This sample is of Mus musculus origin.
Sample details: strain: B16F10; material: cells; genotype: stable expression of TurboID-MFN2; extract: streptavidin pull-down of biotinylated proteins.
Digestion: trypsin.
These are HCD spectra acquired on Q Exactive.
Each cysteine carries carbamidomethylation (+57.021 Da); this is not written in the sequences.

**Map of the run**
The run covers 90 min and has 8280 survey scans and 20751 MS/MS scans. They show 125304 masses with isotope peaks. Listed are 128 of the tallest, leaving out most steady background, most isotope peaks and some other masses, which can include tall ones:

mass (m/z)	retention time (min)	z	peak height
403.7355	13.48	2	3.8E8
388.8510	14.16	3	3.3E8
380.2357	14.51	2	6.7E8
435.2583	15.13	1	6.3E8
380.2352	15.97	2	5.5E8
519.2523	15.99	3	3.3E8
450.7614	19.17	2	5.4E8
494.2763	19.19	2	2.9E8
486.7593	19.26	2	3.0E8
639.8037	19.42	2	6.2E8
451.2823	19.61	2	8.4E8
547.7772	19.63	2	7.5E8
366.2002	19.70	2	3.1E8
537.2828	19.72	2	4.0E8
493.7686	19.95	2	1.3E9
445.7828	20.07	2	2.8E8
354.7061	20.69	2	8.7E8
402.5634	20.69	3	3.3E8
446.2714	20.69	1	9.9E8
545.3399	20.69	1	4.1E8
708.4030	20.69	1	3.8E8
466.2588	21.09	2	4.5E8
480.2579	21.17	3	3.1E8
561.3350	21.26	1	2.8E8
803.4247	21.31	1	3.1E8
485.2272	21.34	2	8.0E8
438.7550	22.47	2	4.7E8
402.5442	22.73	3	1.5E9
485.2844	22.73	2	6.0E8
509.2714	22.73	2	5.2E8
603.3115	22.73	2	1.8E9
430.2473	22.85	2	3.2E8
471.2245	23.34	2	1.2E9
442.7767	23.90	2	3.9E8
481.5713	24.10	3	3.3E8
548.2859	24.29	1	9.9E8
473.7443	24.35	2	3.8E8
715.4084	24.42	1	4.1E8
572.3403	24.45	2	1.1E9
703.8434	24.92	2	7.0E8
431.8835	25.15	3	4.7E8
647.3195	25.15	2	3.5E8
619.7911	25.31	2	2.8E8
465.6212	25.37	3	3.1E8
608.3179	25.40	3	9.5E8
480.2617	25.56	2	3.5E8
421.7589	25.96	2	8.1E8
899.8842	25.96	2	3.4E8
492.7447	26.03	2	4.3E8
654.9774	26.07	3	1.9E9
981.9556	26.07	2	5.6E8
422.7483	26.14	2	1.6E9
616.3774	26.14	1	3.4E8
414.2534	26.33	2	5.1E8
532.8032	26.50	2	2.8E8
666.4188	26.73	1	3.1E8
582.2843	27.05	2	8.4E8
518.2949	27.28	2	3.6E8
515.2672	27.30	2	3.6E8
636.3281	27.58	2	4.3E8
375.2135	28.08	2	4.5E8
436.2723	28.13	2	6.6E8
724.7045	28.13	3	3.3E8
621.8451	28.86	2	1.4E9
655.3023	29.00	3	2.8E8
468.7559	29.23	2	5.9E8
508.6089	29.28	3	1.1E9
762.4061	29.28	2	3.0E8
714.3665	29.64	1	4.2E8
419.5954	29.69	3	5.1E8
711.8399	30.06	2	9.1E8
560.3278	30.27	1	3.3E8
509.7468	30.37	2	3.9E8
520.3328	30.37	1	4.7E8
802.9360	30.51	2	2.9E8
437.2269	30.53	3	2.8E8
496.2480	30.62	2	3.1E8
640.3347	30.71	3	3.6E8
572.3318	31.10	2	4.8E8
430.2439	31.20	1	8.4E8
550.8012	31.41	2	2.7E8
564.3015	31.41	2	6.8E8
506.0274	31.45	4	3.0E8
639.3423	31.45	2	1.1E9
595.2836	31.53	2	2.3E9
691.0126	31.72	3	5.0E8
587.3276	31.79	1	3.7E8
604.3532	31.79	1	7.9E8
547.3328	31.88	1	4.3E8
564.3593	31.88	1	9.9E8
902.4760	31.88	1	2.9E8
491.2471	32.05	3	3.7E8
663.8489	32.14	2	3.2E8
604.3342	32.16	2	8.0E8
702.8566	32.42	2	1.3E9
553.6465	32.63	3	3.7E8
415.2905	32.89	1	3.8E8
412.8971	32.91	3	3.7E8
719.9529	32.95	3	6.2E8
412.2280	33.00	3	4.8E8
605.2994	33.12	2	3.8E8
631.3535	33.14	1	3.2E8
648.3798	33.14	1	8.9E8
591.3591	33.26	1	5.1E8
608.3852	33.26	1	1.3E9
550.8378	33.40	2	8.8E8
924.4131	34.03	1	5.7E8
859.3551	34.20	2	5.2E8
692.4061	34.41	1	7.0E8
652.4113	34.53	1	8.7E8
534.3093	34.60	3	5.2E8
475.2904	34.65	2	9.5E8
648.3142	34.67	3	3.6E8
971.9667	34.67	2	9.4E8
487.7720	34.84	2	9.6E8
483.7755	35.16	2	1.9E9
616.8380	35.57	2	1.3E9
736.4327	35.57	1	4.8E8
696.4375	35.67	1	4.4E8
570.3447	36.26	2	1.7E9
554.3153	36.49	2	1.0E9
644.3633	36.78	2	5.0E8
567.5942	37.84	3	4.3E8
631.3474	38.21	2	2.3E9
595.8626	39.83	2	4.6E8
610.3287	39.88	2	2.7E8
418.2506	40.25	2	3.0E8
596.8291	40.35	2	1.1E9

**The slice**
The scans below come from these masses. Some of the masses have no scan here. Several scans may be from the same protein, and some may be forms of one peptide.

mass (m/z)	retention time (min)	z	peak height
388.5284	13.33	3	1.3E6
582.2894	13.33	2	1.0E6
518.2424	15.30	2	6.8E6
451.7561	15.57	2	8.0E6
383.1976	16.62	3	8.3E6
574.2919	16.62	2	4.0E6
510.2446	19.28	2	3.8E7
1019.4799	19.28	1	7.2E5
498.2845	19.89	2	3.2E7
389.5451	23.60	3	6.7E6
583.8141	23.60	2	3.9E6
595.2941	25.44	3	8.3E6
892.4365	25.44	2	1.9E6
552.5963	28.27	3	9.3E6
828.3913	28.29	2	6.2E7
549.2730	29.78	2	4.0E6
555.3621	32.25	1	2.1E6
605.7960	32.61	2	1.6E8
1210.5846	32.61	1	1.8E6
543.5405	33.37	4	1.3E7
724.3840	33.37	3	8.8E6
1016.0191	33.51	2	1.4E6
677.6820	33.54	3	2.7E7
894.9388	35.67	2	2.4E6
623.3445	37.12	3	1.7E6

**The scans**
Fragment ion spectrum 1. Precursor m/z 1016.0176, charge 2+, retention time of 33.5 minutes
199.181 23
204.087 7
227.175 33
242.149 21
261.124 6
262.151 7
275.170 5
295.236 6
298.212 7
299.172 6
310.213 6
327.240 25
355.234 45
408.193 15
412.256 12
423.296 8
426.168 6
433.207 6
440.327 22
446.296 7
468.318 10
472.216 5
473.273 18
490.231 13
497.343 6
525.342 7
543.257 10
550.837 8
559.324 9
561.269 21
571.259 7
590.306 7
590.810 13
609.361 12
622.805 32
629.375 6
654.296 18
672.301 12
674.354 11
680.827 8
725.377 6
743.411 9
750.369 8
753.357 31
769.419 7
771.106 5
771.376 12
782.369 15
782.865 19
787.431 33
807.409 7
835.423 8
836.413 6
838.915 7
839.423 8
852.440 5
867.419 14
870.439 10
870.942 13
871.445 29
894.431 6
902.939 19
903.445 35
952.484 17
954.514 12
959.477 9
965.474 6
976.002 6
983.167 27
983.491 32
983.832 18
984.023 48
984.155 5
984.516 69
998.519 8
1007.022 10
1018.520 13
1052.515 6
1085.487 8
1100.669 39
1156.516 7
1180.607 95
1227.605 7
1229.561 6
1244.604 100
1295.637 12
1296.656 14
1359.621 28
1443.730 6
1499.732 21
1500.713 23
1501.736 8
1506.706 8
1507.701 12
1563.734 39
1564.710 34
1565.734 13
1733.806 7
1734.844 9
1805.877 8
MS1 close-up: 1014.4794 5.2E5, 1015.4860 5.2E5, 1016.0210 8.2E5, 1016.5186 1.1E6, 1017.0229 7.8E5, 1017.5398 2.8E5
Ions assigned: 199.181 is a2; 227.175 is b2; 242.149 is internal LAG; 275.170 is y2; 298.212 is b3; 299.172 is internal AGLG; 327.240 is a4; 355.234 is b4; 433.207 is internal LGFD; 468.318 is b5; 473.273 is y4; 497.343 is a6; 525.342 is b6; 590.810 is y10-CH4SO(2+); 622.805 is y10(2+); 629.375 is y5; 743.411 is y6; 750.369 is y13-CH4SO(2+); 769.419 is b8-H2O; 771.376 is b14-NH3(2+); 782.369 is y13(2+); 782.865 is y13(2+) M+1; 787.431 is b8; 835.423 is y15-CH4SO(2+); 838.915 is y14(2+); 839.423 is y14(2+) M+1; 867.419 is y15(2+); 870.439 is b16-NH3(2+); 870.942 is y16-CH4SO(2+); 894.431 is y16-NH3(2+); 902.939 is y16(2+); 903.445 is y16(2+) M+1; 954.514 is y8-CH4SO; 959.477 is y17(2+); 984.023 is parent-CH4SO(2+); 1007.022 is parent-H2O(2+); 1018.520 is y8; 1180.607 is y10-CH4SO; 1244.604 is y10; 1295.637 is y11-CH4SO; 1359.621 is y11; 1499.732 is y13-CH4SO; 1506.706 is y12; 1507.701 is y12 M+1; 1563.734 is y13; 1733.806 is y15
Sequence: ILAGLGFDPEM[Oxidation]QNRPTQK (prob. 0.99)
From: ATP-binding cassette sub-family F member 1 (Abcf1, Q6P542)

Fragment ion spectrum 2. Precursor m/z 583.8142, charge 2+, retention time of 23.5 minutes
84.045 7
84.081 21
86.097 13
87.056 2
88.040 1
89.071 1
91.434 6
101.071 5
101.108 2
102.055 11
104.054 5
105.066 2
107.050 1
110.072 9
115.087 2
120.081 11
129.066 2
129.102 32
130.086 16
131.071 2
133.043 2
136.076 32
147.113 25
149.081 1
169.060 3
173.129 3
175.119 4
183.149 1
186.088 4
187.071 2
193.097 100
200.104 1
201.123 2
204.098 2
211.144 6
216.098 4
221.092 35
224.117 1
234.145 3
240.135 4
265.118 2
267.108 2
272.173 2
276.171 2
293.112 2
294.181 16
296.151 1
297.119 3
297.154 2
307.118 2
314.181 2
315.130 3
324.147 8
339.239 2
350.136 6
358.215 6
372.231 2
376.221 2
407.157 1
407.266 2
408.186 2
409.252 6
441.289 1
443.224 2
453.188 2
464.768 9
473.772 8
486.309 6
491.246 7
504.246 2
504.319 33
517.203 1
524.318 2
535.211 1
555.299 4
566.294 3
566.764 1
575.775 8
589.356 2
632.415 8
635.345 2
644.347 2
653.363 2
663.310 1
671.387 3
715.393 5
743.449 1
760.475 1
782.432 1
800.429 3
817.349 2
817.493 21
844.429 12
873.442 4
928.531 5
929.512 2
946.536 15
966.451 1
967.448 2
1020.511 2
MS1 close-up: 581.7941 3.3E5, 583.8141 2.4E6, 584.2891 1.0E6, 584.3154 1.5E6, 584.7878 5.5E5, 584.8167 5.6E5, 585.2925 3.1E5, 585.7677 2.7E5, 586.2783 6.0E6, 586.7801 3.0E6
Ions assigned: 84.045 is imm. E-H2O; 84.081 is imm. K-NH3; 86.097 is imm. L/I; 101.071 is imm. Q; 101.108 is imm. K; 102.055 is imm. E; 120.081 is imm. F; 129.102 is y1-H2O; 130.086 is y1-NH3; 136.076 is imm. Y; 147.113 is y1; 169.060 is internal EG-H2O; 183.149 is internal PL-CO; 186.088 is internal GQ; 187.071 is internal EG; 193.097 is a2; 211.144 is internal PL; 221.092 is b2; 265.118 is internal YE-CO; 276.171 is y2-H2O; 293.112 is internal YE; 294.181 is y2; 297.119 is internal EGQ-H2O; 314.181 is internal GQK; 315.130 is internal EGQ; 339.239 is internal KPL; 350.136 is b3; 358.215 is internal PLF; 372.231 is y6-NH3(2+); 407.157 is b4; 407.266 is y3; 409.252 is y7(2+); 443.224 is internal EGQK; 464.768 is y8-H2O(2+); 473.772 is y8(2+); 486.309 is y4-H2O; 504.319 is y4; 517.203 is b5-H2O; 535.211 is b5; 555.299 is y9(2+); 632.415 is y5; 663.310 is b6; 743.449 is y6-NH3; 760.475 is y6; 817.493 is y7; 873.442 is b8; 928.531 is y8-H2O; 929.512 is y8-NH3; 946.536 is y8; 1020.511 is b9
Sequence: GYEGQKPLFK (prob. 0.99)
From: ATP-binding cassette sub-family F member 1 (Abcf1, Q6P542)

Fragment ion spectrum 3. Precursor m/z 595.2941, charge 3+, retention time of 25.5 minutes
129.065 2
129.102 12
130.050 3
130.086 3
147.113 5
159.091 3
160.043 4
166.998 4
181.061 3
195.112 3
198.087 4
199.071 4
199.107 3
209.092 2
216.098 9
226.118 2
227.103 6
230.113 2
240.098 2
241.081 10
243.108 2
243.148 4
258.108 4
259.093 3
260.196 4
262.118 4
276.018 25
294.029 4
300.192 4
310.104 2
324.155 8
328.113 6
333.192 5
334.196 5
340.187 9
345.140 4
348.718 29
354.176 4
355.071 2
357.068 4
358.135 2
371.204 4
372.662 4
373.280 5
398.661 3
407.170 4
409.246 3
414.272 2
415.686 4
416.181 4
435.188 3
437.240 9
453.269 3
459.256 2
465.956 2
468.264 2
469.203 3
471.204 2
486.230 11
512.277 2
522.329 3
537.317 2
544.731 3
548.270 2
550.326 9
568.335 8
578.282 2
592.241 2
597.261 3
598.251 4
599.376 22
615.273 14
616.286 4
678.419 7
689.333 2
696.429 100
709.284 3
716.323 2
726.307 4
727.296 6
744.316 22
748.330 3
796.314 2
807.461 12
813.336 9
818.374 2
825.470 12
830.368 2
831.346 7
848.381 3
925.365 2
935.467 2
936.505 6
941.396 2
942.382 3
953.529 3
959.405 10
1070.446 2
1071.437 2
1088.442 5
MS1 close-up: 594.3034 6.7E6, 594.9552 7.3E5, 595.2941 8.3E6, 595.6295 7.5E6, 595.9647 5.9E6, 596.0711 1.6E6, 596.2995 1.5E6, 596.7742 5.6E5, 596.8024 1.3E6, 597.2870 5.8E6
Ions assigned: 129.102 is y1-H2O; 130.086 is y1-NH3; 147.113 is y1; 195.112 is internal PP; 198.087 is internal SQ-H2O; 199.107 is internal EP-CO; 209.092 is internal EP-H2O; 216.098 is internal SQ; 226.118 is b2-NH3; 227.103 is internal EP; 230.113 is internal QE-CO; 240.098 is internal QE-H2O; 241.081 is internal EE-H2O; 243.108 is internal NQ; 243.148 is b2; 258.108 is internal QE; 259.093 is internal EE; 260.196 is y2; 300.192 is y5(2+); 324.155 is internal EPP; 340.187 is internal PEL; 345.140 is internal ESQ; 348.718 is y6(2+); 354.176 is b3-NH3; 358.135 is internal NQD; 371.204 is b3; 372.662 is b6(2+); 373.280 is y3; 407.170 is b7-H2O(2+); 416.181 is b7(2+); 437.240 is internal PPEL; 453.269 is internal PELL; 468.264 is y8-H2O(2+); 469.203 is b4-NH3; 471.204 is b8-H2O(2+); 486.230 is b4; 512.277 is y9-NH3(2+); 544.731 is b9(2+); 550.326 is internal PPELL; 597.261 is b5-H2O; 598.251 is b5-NH3; 599.376 is y5; 615.273 is b5; 678.419 is y6-H2O; 696.429 is y6; 716.323 is a6; 726.307 is b6-H2O; 727.296 is b6-NH3; 744.316 is b6; 807.461 is y7-H2O; 813.336 is b7-H2O; 825.470 is y7; 831.346 is b7; 936.505 is y8-NH3; 941.396 is b8-H2O; 942.382 is b8-NH3; 953.529 is y8; 959.405 is b8; 1070.446 is b9-H2O; 1088.442 is b9
Sequence: KNQDEESQEPPELLK (prob. 0.99)
From: ATP-binding cassette sub-family F member 1 (Abcf1, Q6P542)

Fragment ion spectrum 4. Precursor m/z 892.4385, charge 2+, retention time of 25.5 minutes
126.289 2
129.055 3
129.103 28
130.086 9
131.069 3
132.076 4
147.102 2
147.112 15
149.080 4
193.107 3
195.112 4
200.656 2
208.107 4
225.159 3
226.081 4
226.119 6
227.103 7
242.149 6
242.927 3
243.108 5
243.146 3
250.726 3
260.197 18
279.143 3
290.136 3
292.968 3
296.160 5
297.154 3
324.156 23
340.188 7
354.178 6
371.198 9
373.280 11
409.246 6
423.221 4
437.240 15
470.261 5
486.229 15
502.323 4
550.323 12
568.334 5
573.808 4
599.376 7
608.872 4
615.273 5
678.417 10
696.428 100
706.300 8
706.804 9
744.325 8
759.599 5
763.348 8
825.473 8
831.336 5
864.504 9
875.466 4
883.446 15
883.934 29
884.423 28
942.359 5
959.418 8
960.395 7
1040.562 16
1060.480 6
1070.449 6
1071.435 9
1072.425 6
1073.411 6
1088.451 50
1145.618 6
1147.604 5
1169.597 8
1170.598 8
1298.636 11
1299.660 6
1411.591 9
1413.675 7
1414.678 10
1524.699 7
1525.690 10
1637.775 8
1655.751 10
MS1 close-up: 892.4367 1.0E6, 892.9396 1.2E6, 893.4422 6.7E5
Same neutral mass as scan 3, at another charge and at about the same time. The peaks in common include that scan's b8, b9, y1, y2, y3, y5, y6 and y7.
Ions assigned: 129.103 is y1-H2O; 130.086 is y1-NH3; 147.112 is y1; 195.112 is internal PP; 226.119 is b2-NH3; 227.103 is internal EP; 243.108 is internal NQ; 243.146 is b2; 260.197 is y2; 324.156 is internal EPP; 340.188 is internal PEL; 354.178 is b3-NH3; 371.198 is b3; 373.280 is y3; 437.240 is internal PPEL; 486.229 is b4; 502.323 is y4; 550.323 is internal PPELL; 599.376 is y5; 615.273 is b5; 678.417 is y6-H2O; 696.428 is y6; 706.300 is b12(2+); 706.804 is b12(2+) M+1; 744.325 is b6; 825.473 is y7; 831.336 is b7; 883.446 is parent-H2O(2+); 883.934 is parent-NH3(2+); 959.418 is b8; 1040.562 is y9; 1070.449 is b9-H2O; 1071.435 is b9-NH3; 1088.451 is b9; 1169.597 is y10; 1170.598 is y10 M+1; 1298.636 is y11; 1411.591 is b12; 1413.675 is y12; 1414.678 is y12 M+1; 1524.699 is b13; 1525.690 is b13 M+1; 1637.775 is b14; 1655.751 is y14
Sequence: KNQDEESQEPPELLK (prob. 0.99)
From: ATP-binding cassette sub-family F member 1 (Abcf1, Q6P542)

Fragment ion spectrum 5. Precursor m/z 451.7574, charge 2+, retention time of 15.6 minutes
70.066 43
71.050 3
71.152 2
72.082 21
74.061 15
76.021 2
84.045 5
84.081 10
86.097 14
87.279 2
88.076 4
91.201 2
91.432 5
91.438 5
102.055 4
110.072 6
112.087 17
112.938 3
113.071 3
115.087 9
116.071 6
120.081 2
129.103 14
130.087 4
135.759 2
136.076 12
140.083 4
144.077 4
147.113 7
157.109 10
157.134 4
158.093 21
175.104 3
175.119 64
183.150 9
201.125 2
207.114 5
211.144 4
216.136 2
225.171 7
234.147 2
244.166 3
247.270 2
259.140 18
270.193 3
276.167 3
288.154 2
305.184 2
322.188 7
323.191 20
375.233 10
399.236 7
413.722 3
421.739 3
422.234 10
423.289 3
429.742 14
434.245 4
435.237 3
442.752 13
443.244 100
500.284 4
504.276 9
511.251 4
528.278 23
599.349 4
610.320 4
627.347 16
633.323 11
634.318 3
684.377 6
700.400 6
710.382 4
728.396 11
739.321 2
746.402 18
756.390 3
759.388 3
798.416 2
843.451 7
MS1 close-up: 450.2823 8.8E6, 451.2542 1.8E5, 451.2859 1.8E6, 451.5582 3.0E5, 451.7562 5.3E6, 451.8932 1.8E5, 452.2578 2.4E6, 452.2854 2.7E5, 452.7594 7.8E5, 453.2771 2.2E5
Ions assigned: 72.082 is imm. V; 74.061 is imm. T; 84.045 is imm. E-H2O; 86.097 is imm. L/I; 102.055 is imm. E; 112.087 is imm. R-NH3; 157.109 is y1-H2O; 158.093 is y1-NH3; 175.119 is y1; 201.125 is internal VT; 259.140 is y2-NH3; 270.193 is b2; 276.167 is y2; 375.233 is y3; 399.236 is b3; 442.752 is parent-H2O(2+); 443.244 is parent-NH3(2+); 500.284 is a4; 504.276 is y4; 511.251 is b4-NH3; 528.278 is b4; 599.349 is a5; 610.320 is b5-NH3; 627.347 is b5; 633.323 is y5; 700.400 is a6; 710.382 is b6-H2O; 728.396 is b6; 746.402 is y6
Sequence: RLEEVTR (prob. 0.99)
From: Ribosome-binding protein 1 (Rrbp1, Q99PL5) (or a close relative)

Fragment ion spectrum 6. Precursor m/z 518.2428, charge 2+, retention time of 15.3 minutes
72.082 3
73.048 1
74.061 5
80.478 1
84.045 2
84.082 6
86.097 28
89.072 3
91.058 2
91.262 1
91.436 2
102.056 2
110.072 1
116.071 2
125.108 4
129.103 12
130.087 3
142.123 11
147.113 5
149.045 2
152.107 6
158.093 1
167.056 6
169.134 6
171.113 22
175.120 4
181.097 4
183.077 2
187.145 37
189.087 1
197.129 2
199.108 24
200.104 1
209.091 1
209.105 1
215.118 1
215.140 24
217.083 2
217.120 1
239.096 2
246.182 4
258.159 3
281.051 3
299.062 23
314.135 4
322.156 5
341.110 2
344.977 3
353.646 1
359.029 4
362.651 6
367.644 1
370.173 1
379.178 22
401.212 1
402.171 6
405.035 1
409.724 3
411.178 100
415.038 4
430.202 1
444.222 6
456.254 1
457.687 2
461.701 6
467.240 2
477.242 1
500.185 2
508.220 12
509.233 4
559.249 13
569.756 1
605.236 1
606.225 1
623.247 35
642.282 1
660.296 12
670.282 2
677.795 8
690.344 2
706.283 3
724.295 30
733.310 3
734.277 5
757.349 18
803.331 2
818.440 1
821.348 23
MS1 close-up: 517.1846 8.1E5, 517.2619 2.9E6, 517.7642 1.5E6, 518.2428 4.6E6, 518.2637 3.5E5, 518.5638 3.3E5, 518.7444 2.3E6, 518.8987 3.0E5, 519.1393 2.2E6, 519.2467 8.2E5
Ions assigned: 74.061 is imm. T; 84.045 is imm. E-H2O; 86.097 is imm. L/I; 102.056 is imm. E; 158.093 is y1-NH3; 171.113 is internal TP-CO; 175.120 is y1; 181.097 is internal TP-H2O; 187.145 is a2; 189.087 is internal TN[Deamidated]-CO; 197.129 is b2-H2O; 199.108 is internal TP; 215.140 is b2; 217.083 is internal TN[Deamidated]; 258.159 is y2-CH4SO; 314.135 is internal PTN[Deamidated]; 322.156 is y2; 353.646 is y6-H2O(2+); 362.651 is y6(2+); 379.178 is y7-CH4SO(2+); 402.171 is y7-H2O(2+); 411.178 is y7(2+); 444.222 is y4-CH4SO; 461.701 is y8(2+); 508.220 is y4; 559.249 is y5-CH4SO; 605.236 is y5-H2O; 606.225 is y5-NH3; 623.247 is y5; 660.296 is y6-CH4SO; 706.283 is y6-H2O; 724.295 is y6; 757.349 is y7-CH4SO; 803.331 is y7-H2O; 821.348 is y7
Sequence: LTPTN[Deamidated]GEM[Oxidation]R (prob. 0.99)
From: ATP-binding cassette sub-family F member 1 (Abcf1, Q6P542)

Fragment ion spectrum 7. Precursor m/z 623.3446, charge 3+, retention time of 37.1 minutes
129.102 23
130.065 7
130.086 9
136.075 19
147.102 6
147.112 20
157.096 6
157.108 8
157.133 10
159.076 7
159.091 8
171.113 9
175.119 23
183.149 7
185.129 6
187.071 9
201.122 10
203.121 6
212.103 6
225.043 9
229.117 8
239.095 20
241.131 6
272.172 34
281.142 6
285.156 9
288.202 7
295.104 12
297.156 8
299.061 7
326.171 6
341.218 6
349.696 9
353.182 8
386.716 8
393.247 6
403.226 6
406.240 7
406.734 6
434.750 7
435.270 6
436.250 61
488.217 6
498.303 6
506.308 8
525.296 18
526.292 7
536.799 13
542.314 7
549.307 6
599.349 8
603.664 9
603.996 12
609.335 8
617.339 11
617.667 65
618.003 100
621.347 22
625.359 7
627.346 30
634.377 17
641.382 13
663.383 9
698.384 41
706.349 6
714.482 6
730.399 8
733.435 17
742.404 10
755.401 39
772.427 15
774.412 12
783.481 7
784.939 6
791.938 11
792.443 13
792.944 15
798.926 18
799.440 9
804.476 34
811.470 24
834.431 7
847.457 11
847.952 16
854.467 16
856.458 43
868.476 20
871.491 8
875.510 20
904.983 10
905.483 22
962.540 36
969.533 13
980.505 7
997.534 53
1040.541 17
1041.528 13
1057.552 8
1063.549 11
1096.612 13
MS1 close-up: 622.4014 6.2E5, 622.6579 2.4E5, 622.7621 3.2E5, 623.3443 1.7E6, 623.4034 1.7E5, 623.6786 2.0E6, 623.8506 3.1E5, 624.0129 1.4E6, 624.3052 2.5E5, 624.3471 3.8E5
Ions assigned: 157.108 is y1-H2O; 157.133 is internal AL-CO; 159.076 is internal GE-CO; 171.113 is internal LG; 175.119 is y1; 185.129 is internal AL; 187.071 is internal GE; 201.122 is internal EV-CO; 229.117 is internal EV; 272.172 is y2; 349.696 is b6(2+); 386.716 is y6(2+); 406.240 is b7(2+); 434.750 is b8(2+); 436.250 is y7(2+); 498.303 is b4; 525.296 is y4-NH3; 542.314 is y4; 599.349 is a5; 609.335 is b5-H2O; 617.339 is parent-H2O(3+); 617.667 is parent-NH3(3+); 618.003 is parent-NH3(3+) M+1; 621.347 is y11(2+); 627.346 is b5; 641.382 is y5; 698.384 is b6; 742.404 is y13(2+); 755.401 is y6-NH3; 772.427 is y6; 791.938 is y14(2+); 792.443 is y14(2+) M+1; 792.944 is y14(2+) M+2; 798.926 is b14(2+); 811.470 is b7; 847.457 is b15(2+); 847.952 is y15-NH3(2+); 854.467 is y7-NH3; 856.458 is y15(2+); 868.476 is b8; 871.491 is y7; 969.533 is a9; 980.505 is b9-NH3; 997.534 is b9; 1040.541 is y9-NH3; 1057.552 is y9; 1096.612 is b10
Sequence: REVLEALGEVMVNRPR (prob. 0.99)
From: ATP-binding cassette sub-family F member 1 (Abcf1, Q6P542)

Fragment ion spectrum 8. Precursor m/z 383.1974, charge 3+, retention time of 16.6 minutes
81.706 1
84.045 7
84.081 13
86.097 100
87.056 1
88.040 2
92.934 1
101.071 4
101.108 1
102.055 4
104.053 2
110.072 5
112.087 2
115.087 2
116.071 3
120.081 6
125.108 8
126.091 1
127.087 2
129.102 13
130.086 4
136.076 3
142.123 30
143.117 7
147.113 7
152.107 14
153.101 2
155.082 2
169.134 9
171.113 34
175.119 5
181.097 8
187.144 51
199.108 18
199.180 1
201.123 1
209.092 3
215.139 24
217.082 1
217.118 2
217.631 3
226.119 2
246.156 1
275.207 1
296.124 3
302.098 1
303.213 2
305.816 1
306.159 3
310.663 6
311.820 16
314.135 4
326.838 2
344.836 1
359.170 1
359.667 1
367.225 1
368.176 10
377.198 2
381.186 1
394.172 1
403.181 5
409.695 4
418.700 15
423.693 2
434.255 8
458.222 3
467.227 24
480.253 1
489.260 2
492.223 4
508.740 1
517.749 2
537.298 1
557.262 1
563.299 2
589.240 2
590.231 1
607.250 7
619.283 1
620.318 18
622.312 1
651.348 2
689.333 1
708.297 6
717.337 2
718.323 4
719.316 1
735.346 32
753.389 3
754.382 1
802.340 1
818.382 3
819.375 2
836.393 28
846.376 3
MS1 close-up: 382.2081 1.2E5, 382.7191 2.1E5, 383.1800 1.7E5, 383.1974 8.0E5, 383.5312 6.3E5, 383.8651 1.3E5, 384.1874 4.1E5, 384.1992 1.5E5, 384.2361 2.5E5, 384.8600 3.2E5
Against scan 6, the neutral mass is about 112.10 Da heavier. The peaks in common include scan 6's b2. Moved by the same mass, divided by the ion's charge: that scan's y2 to 434.255 (y3 here), y4 to 620.318 (y5 here), y5 to 735.346 (y6 here), y6 to 836.393 (y7 here), y6(2+) to 418.700 (y7(2+) here).
Ions assigned: 84.045 is imm. E-H2O; 84.081 is imm. K-NH3; 86.097 is imm. L/I; 101.108 is imm. K; 102.055 is imm. E; 104.053 is imm. M; 112.087 is imm. R-NH3; 129.102 is y1-H2O; 130.086 is y1-NH3; 147.113 is y1; 171.113 is internal TP-CO; 181.097 is internal TP-H2O; 187.144 is a2; 199.108 is internal TP; 215.139 is b2; 217.082 is internal TN[Deamidated]; 217.631 is y3(2+); 296.124 is internal PTN[Deamidated]-H2O; 302.098 is internal N[Deamidated]GE; 303.213 is y2; 310.663 is y5(2+); 311.820 is y8(3+); 314.135 is internal PTN[Deamidated]; 359.170 is y6-H2O(2+); 359.667 is y6-NH3(2+); 368.176 is y6(2+); 377.198 is parent-H2O(3+); 409.695 is y7-H2O(2+); 418.700 is y7(2+); 434.255 is y3; 458.222 is y8-H2O(2+); 467.227 is y8(2+); 508.740 is y9-H2O(2+); 517.749 is y9(2+); 563.299 is y4; 620.318 is y5; 717.337 is y6-H2O; 718.323 is y6-NH3; 735.346 is y6; 818.382 is y7-H2O; 836.393 is y7
Sequence: LTPTN[Deamidated]GEMRK (prob. 0.99)
From: ATP-binding cassette sub-family F member 1 (Abcf1, Q6P542)

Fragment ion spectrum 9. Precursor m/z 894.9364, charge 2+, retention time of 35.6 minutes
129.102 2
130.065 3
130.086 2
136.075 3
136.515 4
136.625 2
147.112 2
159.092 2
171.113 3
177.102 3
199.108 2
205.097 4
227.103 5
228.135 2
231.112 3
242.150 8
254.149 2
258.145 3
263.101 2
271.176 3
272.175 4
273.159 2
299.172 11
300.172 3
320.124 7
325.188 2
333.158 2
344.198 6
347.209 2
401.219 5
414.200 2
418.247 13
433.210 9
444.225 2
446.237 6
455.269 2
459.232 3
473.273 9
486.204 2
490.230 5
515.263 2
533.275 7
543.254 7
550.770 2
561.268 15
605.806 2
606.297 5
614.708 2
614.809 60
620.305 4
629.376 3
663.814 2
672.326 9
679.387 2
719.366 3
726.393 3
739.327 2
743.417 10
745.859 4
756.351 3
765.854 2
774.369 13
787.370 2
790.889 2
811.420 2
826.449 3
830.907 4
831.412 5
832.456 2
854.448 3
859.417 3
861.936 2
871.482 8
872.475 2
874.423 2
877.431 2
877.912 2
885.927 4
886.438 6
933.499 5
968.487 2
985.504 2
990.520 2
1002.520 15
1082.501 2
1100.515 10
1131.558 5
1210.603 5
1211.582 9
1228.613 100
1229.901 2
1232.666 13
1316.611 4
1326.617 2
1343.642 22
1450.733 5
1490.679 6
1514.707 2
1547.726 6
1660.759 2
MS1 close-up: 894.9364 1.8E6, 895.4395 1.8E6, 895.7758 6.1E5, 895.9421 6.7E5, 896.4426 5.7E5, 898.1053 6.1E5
Relative to scan 1, the neutral mass is about 242.16 Da lighter. Shared peaks include that scan's y4, y5 and y6.
Ions assigned: 129.102 is y1-H2O; 130.086 is y1-NH3; 147.112 is y1; 171.113 is internal GL; 177.102 is internal GF-CO; 199.108 is internal PT; 205.097 is internal GF; 227.103 is internal PE; 228.135 is internal GLG; 242.150 is b3; 258.145 is y2-NH3; 263.101 is internal FD; 271.176 is a4; 299.172 is b4; 320.124 is internal GFD; 418.247 is a5; 433.210 is internal LGFD; 446.237 is b5; 455.269 is y4-H2O; 473.273 is y4; 486.204 is internal PEMQ; 533.275 is a6; 543.254 is b6-H2O; 561.268 is b6; 605.806 is y10-H2O(2+); 606.297 is y10-NH3(2+); 614.809 is y10(2+); 629.376 is y5; 663.814 is y11-NH3(2+); 672.326 is y11(2+); 726.393 is y6-NH3; 743.417 is y6; 745.859 is y12(2+); 756.351 is internal PEMQNR; 765.854 is y13-NH3(2+); 774.369 is y13(2+); 787.370 is b8; 830.907 is y14(2+); 831.412 is y14(2+) M+1; 854.448 is y7-NH3; 859.417 is y15(2+); 871.482 is y7; 885.927 is parent-H2O(2+); 886.438 is parent-NH3(2+); 985.504 is y8-NH3; 1002.520 is y8; 1131.558 is y9; 1210.603 is y10-H2O; 1211.582 is y10-NH3; 1228.613 is y10; 1316.611 is b12; 1326.617 is y11-NH3; 1343.642 is y11; 1514.707 is b14; 1547.726 is y13
Sequence: AGLGFDPEMQNRPTQK (prob. 0.99)
From: ATP-binding cassette sub-family F member 1 (Abcf1, Q6P542)

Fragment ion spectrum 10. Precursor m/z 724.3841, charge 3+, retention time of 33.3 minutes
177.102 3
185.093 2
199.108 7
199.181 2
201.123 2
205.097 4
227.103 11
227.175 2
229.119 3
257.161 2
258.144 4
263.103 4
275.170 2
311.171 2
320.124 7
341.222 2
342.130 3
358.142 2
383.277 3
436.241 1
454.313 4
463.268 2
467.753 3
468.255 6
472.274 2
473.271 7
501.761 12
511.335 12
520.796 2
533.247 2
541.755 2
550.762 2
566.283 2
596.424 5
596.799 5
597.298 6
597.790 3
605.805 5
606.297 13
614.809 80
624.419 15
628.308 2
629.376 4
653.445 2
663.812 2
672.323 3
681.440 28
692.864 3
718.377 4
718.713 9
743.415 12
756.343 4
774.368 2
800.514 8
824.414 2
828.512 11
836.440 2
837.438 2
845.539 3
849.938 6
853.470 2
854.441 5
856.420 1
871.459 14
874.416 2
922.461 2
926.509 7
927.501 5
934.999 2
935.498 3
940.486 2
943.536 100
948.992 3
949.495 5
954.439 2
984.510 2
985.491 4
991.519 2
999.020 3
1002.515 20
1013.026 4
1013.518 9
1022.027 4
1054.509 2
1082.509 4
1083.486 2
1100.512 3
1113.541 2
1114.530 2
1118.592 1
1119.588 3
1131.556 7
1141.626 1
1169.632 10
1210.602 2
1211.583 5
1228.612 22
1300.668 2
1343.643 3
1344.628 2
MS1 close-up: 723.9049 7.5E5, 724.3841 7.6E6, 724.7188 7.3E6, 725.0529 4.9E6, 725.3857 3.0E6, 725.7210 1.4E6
Against scan 9, the neutral mass is about 382.27 Da heavier. The peaks in common include scan 9's y6, y8, y9, y10, y10(2+), y11, y11(2+) and y13(2+). Moved by the same mass: that scan's b3 to 624.419 (b6 here), b4 to 681.440 (b7 here), b5 to 828.512 (b8 here), b6 to 943.536 (b9 here), b8 to 1169.632 (b11 here).
Ions assigned: 177.102 is internal GF-CO; 199.108 is internal PT; 199.181 is internal IL-CO; 205.097 is internal GF; 227.103 is internal PE; 227.175 is internal IL; 257.161 is y2-H2O; 258.144 is y2-NH3; 263.103 is internal FD; 275.170 is y2; 320.124 is internal GFD; 341.222 is b7(2+); 342.130 is internal DPE; 358.142 is internal PEM; 383.277 is b3; 436.241 is y7(2+); 454.313 is b4; 463.268 is b9-H2O(2+); 472.274 is b9(2+); 473.271 is y4; 501.761 is y8(2+); 511.335 is b5; 520.796 is b10(2+); 566.283 is y9(2+); 596.424 is a6; 605.805 is y10-H2O(2+); 606.297 is y10-NH3(2+); 614.809 is y10(2+); 624.419 is b6; 629.376 is y5; 653.445 is a7; 663.812 is y11-NH3(2+); 672.323 is y11(2+); 681.440 is b7; 718.377 is parent-H2O(3+); 718.713 is parent-NH3(3+); 743.415 is y6; 756.343 is internal PEMQNR; 774.368 is y13(2+); 800.514 is a8; 828.512 is b8; 849.938 is b15(2+); 853.470 is y7-H2O; 854.441 is y7-NH3; 926.509 is b9-NH3; 940.486 is b17-NH3(2+); 943.536 is b9; 948.992 is b17(2+); 949.495 is b17(2+) M+1; 984.510 is y8-H2O; 985.491 is y8-NH3; 999.020 is y18-H2O(2+); 1002.515 is y8; 1013.026 is b18(2+); 1113.541 is y9-H2O; 1114.530 is y9-NH3; 1131.556 is y9; 1169.632 is b11; 1210.602 is y10-H2O; 1211.583 is y10-NH3; 1228.612 is y10; 1300.668 is b12; 1343.643 is y11
Sequence: RILAGLGFDPEMQNRPTQK (prob. 0.99)
From: ATP-binding cassette sub-family F member 1 (Abcf1, Q6P542)

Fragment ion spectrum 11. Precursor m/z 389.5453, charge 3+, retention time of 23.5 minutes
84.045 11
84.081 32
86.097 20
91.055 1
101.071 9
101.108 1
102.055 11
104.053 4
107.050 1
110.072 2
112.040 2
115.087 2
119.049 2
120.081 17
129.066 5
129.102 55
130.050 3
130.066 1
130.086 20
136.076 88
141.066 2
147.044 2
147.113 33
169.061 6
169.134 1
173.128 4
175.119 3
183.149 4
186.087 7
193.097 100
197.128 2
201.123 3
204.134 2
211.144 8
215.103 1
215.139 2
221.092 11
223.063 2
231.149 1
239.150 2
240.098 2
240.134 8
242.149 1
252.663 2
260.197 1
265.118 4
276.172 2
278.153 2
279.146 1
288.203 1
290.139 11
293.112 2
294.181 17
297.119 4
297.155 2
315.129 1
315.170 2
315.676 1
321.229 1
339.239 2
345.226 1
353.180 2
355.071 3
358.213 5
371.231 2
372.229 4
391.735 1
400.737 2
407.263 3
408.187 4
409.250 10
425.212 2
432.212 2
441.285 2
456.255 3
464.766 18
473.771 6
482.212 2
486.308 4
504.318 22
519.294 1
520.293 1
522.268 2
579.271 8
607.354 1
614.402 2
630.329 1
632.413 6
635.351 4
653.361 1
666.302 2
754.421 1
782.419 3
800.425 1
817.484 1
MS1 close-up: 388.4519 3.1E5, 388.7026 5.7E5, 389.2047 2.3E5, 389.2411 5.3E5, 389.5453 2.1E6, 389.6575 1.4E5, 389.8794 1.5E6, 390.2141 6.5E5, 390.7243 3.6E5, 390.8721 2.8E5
The same neutral mass as scan 2, in a different charge state and at about the same time. Shared peaks include that scan's b2, y1, y2, y3, y4, y5, y7(2+) and y8(2+).
Ions assigned: 84.045 is imm. E-H2O; 84.081 is imm. K-NH3; 86.097 is imm. L/I; 101.071 is imm. Q; 101.108 is imm. K; 102.055 is imm. E; 120.081 is imm. F; 129.102 is y1-H2O; 130.086 is y1-NH3; 136.076 is imm. Y; 147.113 is y1; 183.149 is internal PL-CO; 186.087 is internal GQ; 193.097 is a2; 204.134 is y3(2+); 211.144 is internal PL; 221.092 is b2; 252.663 is y4(2+); 265.118 is internal YE-CO; 276.172 is y2-H2O; 293.112 is internal YE; 294.181 is y2; 297.119 is internal EGQ-H2O; 315.129 is internal EGQ; 339.239 is internal KPL; 358.213 is internal PLF; 372.229 is y6-NH3(2+); 400.737 is y7-NH3(2+); 407.263 is y3; 409.250 is y7(2+); 464.766 is y8-H2O(2+); 473.771 is y8(2+); 486.308 is y4-H2O; 504.318 is y4; 632.413 is y5
Sequence: GYEGQKPLFK (prob. 0.99)
From: ATP-binding cassette sub-family F member 1 (Abcf1, Q6P542)

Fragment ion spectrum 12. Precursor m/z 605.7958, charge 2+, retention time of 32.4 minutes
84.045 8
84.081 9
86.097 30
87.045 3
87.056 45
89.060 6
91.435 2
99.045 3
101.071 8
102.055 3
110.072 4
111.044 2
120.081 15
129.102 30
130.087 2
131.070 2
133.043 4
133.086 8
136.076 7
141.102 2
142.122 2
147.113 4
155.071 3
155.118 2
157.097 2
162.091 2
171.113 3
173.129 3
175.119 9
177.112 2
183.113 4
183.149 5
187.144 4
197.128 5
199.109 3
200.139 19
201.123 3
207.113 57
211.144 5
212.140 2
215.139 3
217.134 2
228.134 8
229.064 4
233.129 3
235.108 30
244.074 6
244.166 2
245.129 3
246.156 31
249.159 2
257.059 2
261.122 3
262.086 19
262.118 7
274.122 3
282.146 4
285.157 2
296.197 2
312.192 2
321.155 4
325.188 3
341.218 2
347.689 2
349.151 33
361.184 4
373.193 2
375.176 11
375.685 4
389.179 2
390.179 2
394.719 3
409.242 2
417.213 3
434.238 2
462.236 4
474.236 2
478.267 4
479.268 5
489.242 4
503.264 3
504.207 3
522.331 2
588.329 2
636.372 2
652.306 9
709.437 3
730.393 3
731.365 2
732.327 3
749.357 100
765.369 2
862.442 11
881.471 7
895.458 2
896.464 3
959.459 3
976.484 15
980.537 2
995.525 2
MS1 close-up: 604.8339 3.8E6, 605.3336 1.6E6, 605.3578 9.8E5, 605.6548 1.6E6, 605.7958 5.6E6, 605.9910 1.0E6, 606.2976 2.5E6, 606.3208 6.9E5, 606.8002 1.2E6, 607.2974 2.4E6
Ions assigned: 84.045 is imm. Q-NH3; 86.097 is imm. L/I; 87.056 is imm. N; 101.071 is imm. Q; 120.081 is imm. F; 136.076 is imm. Y; 175.119 is y1; 183.149 is internal LP-CO; 200.139 is internal NL-CO; 207.113 is a2; 211.144 is internal LP; 228.134 is internal NL; 233.129 is internal PY-CO; 235.108 is b2; 246.156 is y2; 261.122 is internal PY; 262.118 is internal FN; 321.155 is a3; 325.188 is internal NLP; 349.151 is b3; 361.184 is y3; 389.179 is internal PYQ; 434.238 is a4; 462.236 is b4; 489.242 is y4; 504.207 is internal PYQD; 652.306 is y5; 732.327 is y6-NH3; 749.357 is y6; 862.442 is y7; 959.459 is y8-NH3; 976.484 is y8
Sequence: SFNLPYQDAR (prob. 0.99)
From: ATP-binding cassette sub-family F member 1 (Abcf1, Q6P542)

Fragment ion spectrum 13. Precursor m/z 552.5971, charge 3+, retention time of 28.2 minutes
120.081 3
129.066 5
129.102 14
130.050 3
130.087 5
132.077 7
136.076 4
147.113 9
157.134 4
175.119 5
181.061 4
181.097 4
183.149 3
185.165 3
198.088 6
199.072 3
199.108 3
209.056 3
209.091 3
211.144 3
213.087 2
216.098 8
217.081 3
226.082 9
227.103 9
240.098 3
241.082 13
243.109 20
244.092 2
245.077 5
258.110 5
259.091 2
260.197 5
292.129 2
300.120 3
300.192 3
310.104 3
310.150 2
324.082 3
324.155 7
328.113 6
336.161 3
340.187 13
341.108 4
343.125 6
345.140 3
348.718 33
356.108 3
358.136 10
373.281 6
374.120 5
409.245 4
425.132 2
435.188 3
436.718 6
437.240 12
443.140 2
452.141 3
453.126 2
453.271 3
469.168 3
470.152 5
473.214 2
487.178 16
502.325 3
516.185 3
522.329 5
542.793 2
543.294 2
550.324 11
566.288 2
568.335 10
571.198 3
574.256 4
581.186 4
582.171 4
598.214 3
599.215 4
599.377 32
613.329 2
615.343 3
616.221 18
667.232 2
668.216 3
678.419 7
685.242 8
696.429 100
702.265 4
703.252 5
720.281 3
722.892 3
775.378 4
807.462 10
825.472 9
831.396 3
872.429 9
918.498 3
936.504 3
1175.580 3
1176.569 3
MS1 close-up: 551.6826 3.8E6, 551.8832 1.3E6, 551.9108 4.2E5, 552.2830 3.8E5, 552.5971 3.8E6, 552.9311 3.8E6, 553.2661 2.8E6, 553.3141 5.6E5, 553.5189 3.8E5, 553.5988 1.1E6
Compared with scan 3, the neutral mass is about 128.09 Da lighter. Shared peaks include scan 3's y1, y2, y3, y5, y5(2+), y6, y6(2+) and y7. Moved by the same mass: that scan's b3 to 243.109 (b2 here), b4 to 358.136 (b3 here), b5 to 487.178 (b4 here), b6 to 616.221 (b5 here), b7 to 703.252 (b6 here).
Ions assigned: 129.102 is y1-H2O; 130.087 is y1-NH3; 147.113 is y1; 198.088 is internal SQ-H2O; 199.072 is internal ES-H2O; 199.108 is internal EP-CO; 209.091 is internal EP-H2O; 216.098 is internal SQ; 217.081 is internal ES; 226.082 is b2-NH3; 227.103 is internal EP; 240.098 is internal QE-H2O; 241.082 is internal EE-H2O; 243.109 is b2; 244.092 is internal QD; 245.077 is internal DE; 258.110 is internal QE; 259.091 is internal EE; 260.197 is y2; 300.192 is y5(2+); 324.155 is internal EPP; 340.187 is internal PEL; 341.108 is b3-NH3; 345.140 is internal ESQ; 348.718 is y6(2+); 356.108 is internal DEE-H2O; 358.136 is b3; 373.281 is y3; 374.120 is internal DEE; 437.240 is internal PPEL; 453.271 is internal PELL; 469.168 is b4-H2O; 470.152 is b4-NH3; 487.178 is b4; 502.325 is y4; 550.324 is internal PPELL; 598.214 is b5-H2O; 599.377 is y5; 616.221 is b5; 678.419 is y6-H2O; 685.242 is b6-H2O; 696.429 is y6; 703.252 is b6; 807.462 is y7-H2O; 825.472 is y7; 936.504 is y8-NH3
Sequence: NQDEESQEPPELLK (prob. 0.99)
From: ATP-binding cassette sub-family F member 1 (Abcf1, Q6P542)

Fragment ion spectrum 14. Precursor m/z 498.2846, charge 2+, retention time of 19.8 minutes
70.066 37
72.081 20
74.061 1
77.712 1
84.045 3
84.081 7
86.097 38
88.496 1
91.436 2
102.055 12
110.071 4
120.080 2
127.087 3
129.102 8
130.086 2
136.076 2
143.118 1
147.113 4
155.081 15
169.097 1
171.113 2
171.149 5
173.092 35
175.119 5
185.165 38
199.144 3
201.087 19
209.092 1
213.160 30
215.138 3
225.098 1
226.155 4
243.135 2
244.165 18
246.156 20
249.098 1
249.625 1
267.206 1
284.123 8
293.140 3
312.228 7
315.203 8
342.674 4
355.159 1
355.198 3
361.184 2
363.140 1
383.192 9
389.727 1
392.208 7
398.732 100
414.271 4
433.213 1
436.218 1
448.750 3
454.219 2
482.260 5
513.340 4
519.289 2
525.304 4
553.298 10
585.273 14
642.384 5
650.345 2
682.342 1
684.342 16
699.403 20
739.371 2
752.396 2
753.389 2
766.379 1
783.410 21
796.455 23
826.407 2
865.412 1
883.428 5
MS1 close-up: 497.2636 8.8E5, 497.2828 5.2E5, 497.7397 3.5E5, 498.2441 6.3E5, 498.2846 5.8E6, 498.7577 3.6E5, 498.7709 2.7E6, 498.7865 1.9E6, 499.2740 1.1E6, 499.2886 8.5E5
Ions assigned: 72.081 is imm. V; 86.097 is imm. L/I; 110.071 is imm. H; 175.119 is y1; 185.165 is a2; 213.160 is b2; 246.156 is y2; 249.625 is y4(2+); 293.140 is y5(2+); 312.228 is b3; 342.674 is y6(2+); 361.184 is y3; 392.208 is y7(2+); 448.750 is y8(2+); 585.273 is y5; 684.342 is y6; 766.379 is y7-NH3; 783.410 is y7
Sequence: VIVVSHDAR (prob. 0.99)
From: ATP-binding cassette sub-family F member 1 (Abcf1, Q6P542)

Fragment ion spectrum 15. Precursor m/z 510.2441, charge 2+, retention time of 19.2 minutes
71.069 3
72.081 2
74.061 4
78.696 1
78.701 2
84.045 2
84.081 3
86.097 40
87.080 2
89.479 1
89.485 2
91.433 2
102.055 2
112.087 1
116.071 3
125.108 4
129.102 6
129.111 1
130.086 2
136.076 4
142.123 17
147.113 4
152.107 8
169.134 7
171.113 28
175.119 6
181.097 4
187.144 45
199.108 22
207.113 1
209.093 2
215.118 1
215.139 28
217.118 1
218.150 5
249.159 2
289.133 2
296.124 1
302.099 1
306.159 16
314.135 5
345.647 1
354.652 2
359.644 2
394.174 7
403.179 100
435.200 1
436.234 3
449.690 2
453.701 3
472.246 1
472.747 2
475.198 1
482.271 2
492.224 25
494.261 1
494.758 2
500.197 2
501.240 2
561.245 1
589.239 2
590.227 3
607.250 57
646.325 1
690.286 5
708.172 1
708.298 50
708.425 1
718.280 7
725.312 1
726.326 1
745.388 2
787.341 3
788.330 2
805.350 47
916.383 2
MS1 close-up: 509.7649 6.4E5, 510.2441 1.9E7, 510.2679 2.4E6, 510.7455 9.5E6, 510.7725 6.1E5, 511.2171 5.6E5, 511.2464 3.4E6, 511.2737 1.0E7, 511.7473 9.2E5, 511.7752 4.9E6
Relative to scan 6, this peptide measures about 16.00 Da lighter. Shared peaks include that scan's b2 and y1. Moved by the same mass, divided by the ion's charge: scan 6's y2 to 306.159, y4 to 492.224, y5 to 607.250, y6 to 708.298, y6(2+) to 354.652.
Ions assigned: 74.061 is imm. T; 84.045 is imm. E-H2O; 86.097 is imm. L/I; 102.055 is imm. E; 112.087 is imm. R-NH3; 171.113 is internal TP-CO; 175.119 is y1; 181.097 is internal TP-H2O; 187.144 is a2; 199.108 is internal TP; 215.139 is b2; 289.133 is y2-NH3; 296.124 is internal PTN[Deamidated]-H2O; 302.099 is internal N[Deamidated]GE; 306.159 is y2; 314.135 is internal PTN[Deamidated]; 345.647 is y6-H2O(2+); 354.652 is y6(2+); 394.174 is y7-H2O(2+); 403.179 is y7(2+); 435.200 is y3; 453.701 is y8(2+); 475.198 is y4-NH3; 492.224 is y4; 500.197 is internal PTN[Deamidated]GE; 501.240 is parent-H2O(2+); 589.239 is y5-H2O; 590.227 is y5-NH3; 607.250 is y5; 690.286 is y6-H2O; 708.298 is y6; 787.341 is y7-H2O; 788.330 is y7-NH3; 805.350 is y7
Sequence: LTPTN[Deamidated]GEMR (prob. 0.99)
From: ATP-binding cassette sub-family F member 1 (Abcf1, Q6P542)

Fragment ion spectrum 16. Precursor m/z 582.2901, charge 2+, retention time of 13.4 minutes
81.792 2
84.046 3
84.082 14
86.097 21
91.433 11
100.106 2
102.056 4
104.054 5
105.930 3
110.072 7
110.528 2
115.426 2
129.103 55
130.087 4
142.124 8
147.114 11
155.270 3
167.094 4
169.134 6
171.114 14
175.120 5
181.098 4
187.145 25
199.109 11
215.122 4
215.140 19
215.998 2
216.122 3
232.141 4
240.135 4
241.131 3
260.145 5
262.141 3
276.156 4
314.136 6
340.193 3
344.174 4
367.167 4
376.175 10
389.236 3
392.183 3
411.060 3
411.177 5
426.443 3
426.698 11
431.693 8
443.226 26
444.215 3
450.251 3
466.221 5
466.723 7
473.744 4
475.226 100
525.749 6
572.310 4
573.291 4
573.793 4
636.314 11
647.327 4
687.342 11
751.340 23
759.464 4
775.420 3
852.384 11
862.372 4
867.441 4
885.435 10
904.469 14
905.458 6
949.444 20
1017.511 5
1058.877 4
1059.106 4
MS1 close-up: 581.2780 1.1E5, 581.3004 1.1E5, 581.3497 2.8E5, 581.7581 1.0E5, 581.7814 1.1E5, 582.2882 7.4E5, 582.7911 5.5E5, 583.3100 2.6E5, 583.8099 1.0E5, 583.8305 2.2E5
Relative to scan 8, this peptide measures about 16.00 Da heavier. Recurring here: that scan's b2 and y1. Moved by the same mass, divided by the ion's charge: that scan's y3 to 450.251, y5 to 636.314, y6 to 751.340, y6(2+) to 376.175, y7 to 852.384.
Ions assigned: 84.046 is imm. E-H2O; 84.082 is imm. K-NH3; 86.097 is imm. L/I; 102.056 is imm. E; 104.054 is imm. M; 129.103 is y1-H2O; 130.087 is y1-NH3; 147.114 is y1; 171.114 is internal TP-CO; 181.098 is internal TP-H2O; 187.145 is a2; 199.109 is internal TP; 215.140 is b2; 314.136 is internal PTN[Deamidated]; 344.174 is y6-CH4SO(2+); 367.167 is y6-H2O(2+); 376.175 is y6(2+); 426.698 is y7(2+); 443.226 is y8-CH4SO(2+); 450.251 is y3; 466.221 is y8-H2O(2+); 475.226 is y8(2+); 525.749 is y9(2+); 573.291 is parent-H2O(2+); 573.793 is parent-H2O(2+) M+1; 636.314 is y5; 687.342 is y6-CH4SO; 751.340 is y6; 852.384 is y7; 949.444 is y8
Sequence: LTPTN[Deamidated]GEM[Oxidation]RK (prob. 0.99)
From: ATP-binding cassette sub-family F member 1 (Abcf1, Q6P542)

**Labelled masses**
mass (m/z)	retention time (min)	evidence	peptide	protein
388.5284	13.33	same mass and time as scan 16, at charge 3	LTPTN[Deamidated]GEM[Oxidation]RK	Abcf1
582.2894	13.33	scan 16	LTPTN[Deamidated]GEM[Oxidation]RK	Abcf1
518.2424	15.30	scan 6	LTPTN[Deamidated]GEM[Oxidation]R	Abcf1
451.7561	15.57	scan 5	RLEEVTR	Rrbp1 (or a close relative)
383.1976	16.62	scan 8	LTPTN[Deamidated]GEMRK	Abcf1
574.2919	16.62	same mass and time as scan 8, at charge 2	LTPTN[Deamidated]GEMRK	Abcf1
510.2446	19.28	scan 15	LTPTN[Deamidated]GEMR	Abcf1
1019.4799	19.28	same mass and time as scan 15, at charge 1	LTPTN[Deamidated]GEMR	Abcf1
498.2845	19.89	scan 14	VIVVSHDAR	Abcf1
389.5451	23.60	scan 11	GYEGQKPLFK	Abcf1
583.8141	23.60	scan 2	GYEGQKPLFK	Abcf1
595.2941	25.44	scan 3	KNQDEESQEPPELLK	Abcf1
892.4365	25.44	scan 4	KNQDEESQEPPELLK	Abcf1
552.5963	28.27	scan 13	NQDEESQEPPELLK	Abcf1
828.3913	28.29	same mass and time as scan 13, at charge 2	NQDEESQEPPELLK	Abcf1
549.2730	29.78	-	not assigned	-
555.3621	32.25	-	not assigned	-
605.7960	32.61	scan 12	SFNLPYQDAR	Abcf1
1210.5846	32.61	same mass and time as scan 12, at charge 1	SFNLPYQDAR	Abcf1
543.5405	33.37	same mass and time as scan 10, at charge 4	RILAGLGFDPEMQNRPTQK	Abcf1
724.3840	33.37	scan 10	RILAGLGFDPEMQNRPTQK	Abcf1
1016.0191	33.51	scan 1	ILAGLGFDPEM[Oxidation]QNRPTQK	Abcf1
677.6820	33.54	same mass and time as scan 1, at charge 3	ILAGLGFDPEM[Oxidation]QNRPTQK	Abcf1
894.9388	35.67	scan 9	AGLGFDPEMQNRPTQK	Abcf1
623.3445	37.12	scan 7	REVLEALGEVMVNRPR	Abcf1

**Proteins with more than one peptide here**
- Scans 1, 2, 3, 4, 6, 7, 8, 9, 10, 11, 12, 13, 14, 15 and 16: 11 peptides of ATP-binding cassette sub-family F member 1 (Abcf1, Q6P542). These scans cover residues 425-443, 581-595, 625-634, 667-676, 706-715, 784-792 and 821-836 of its 837 residues.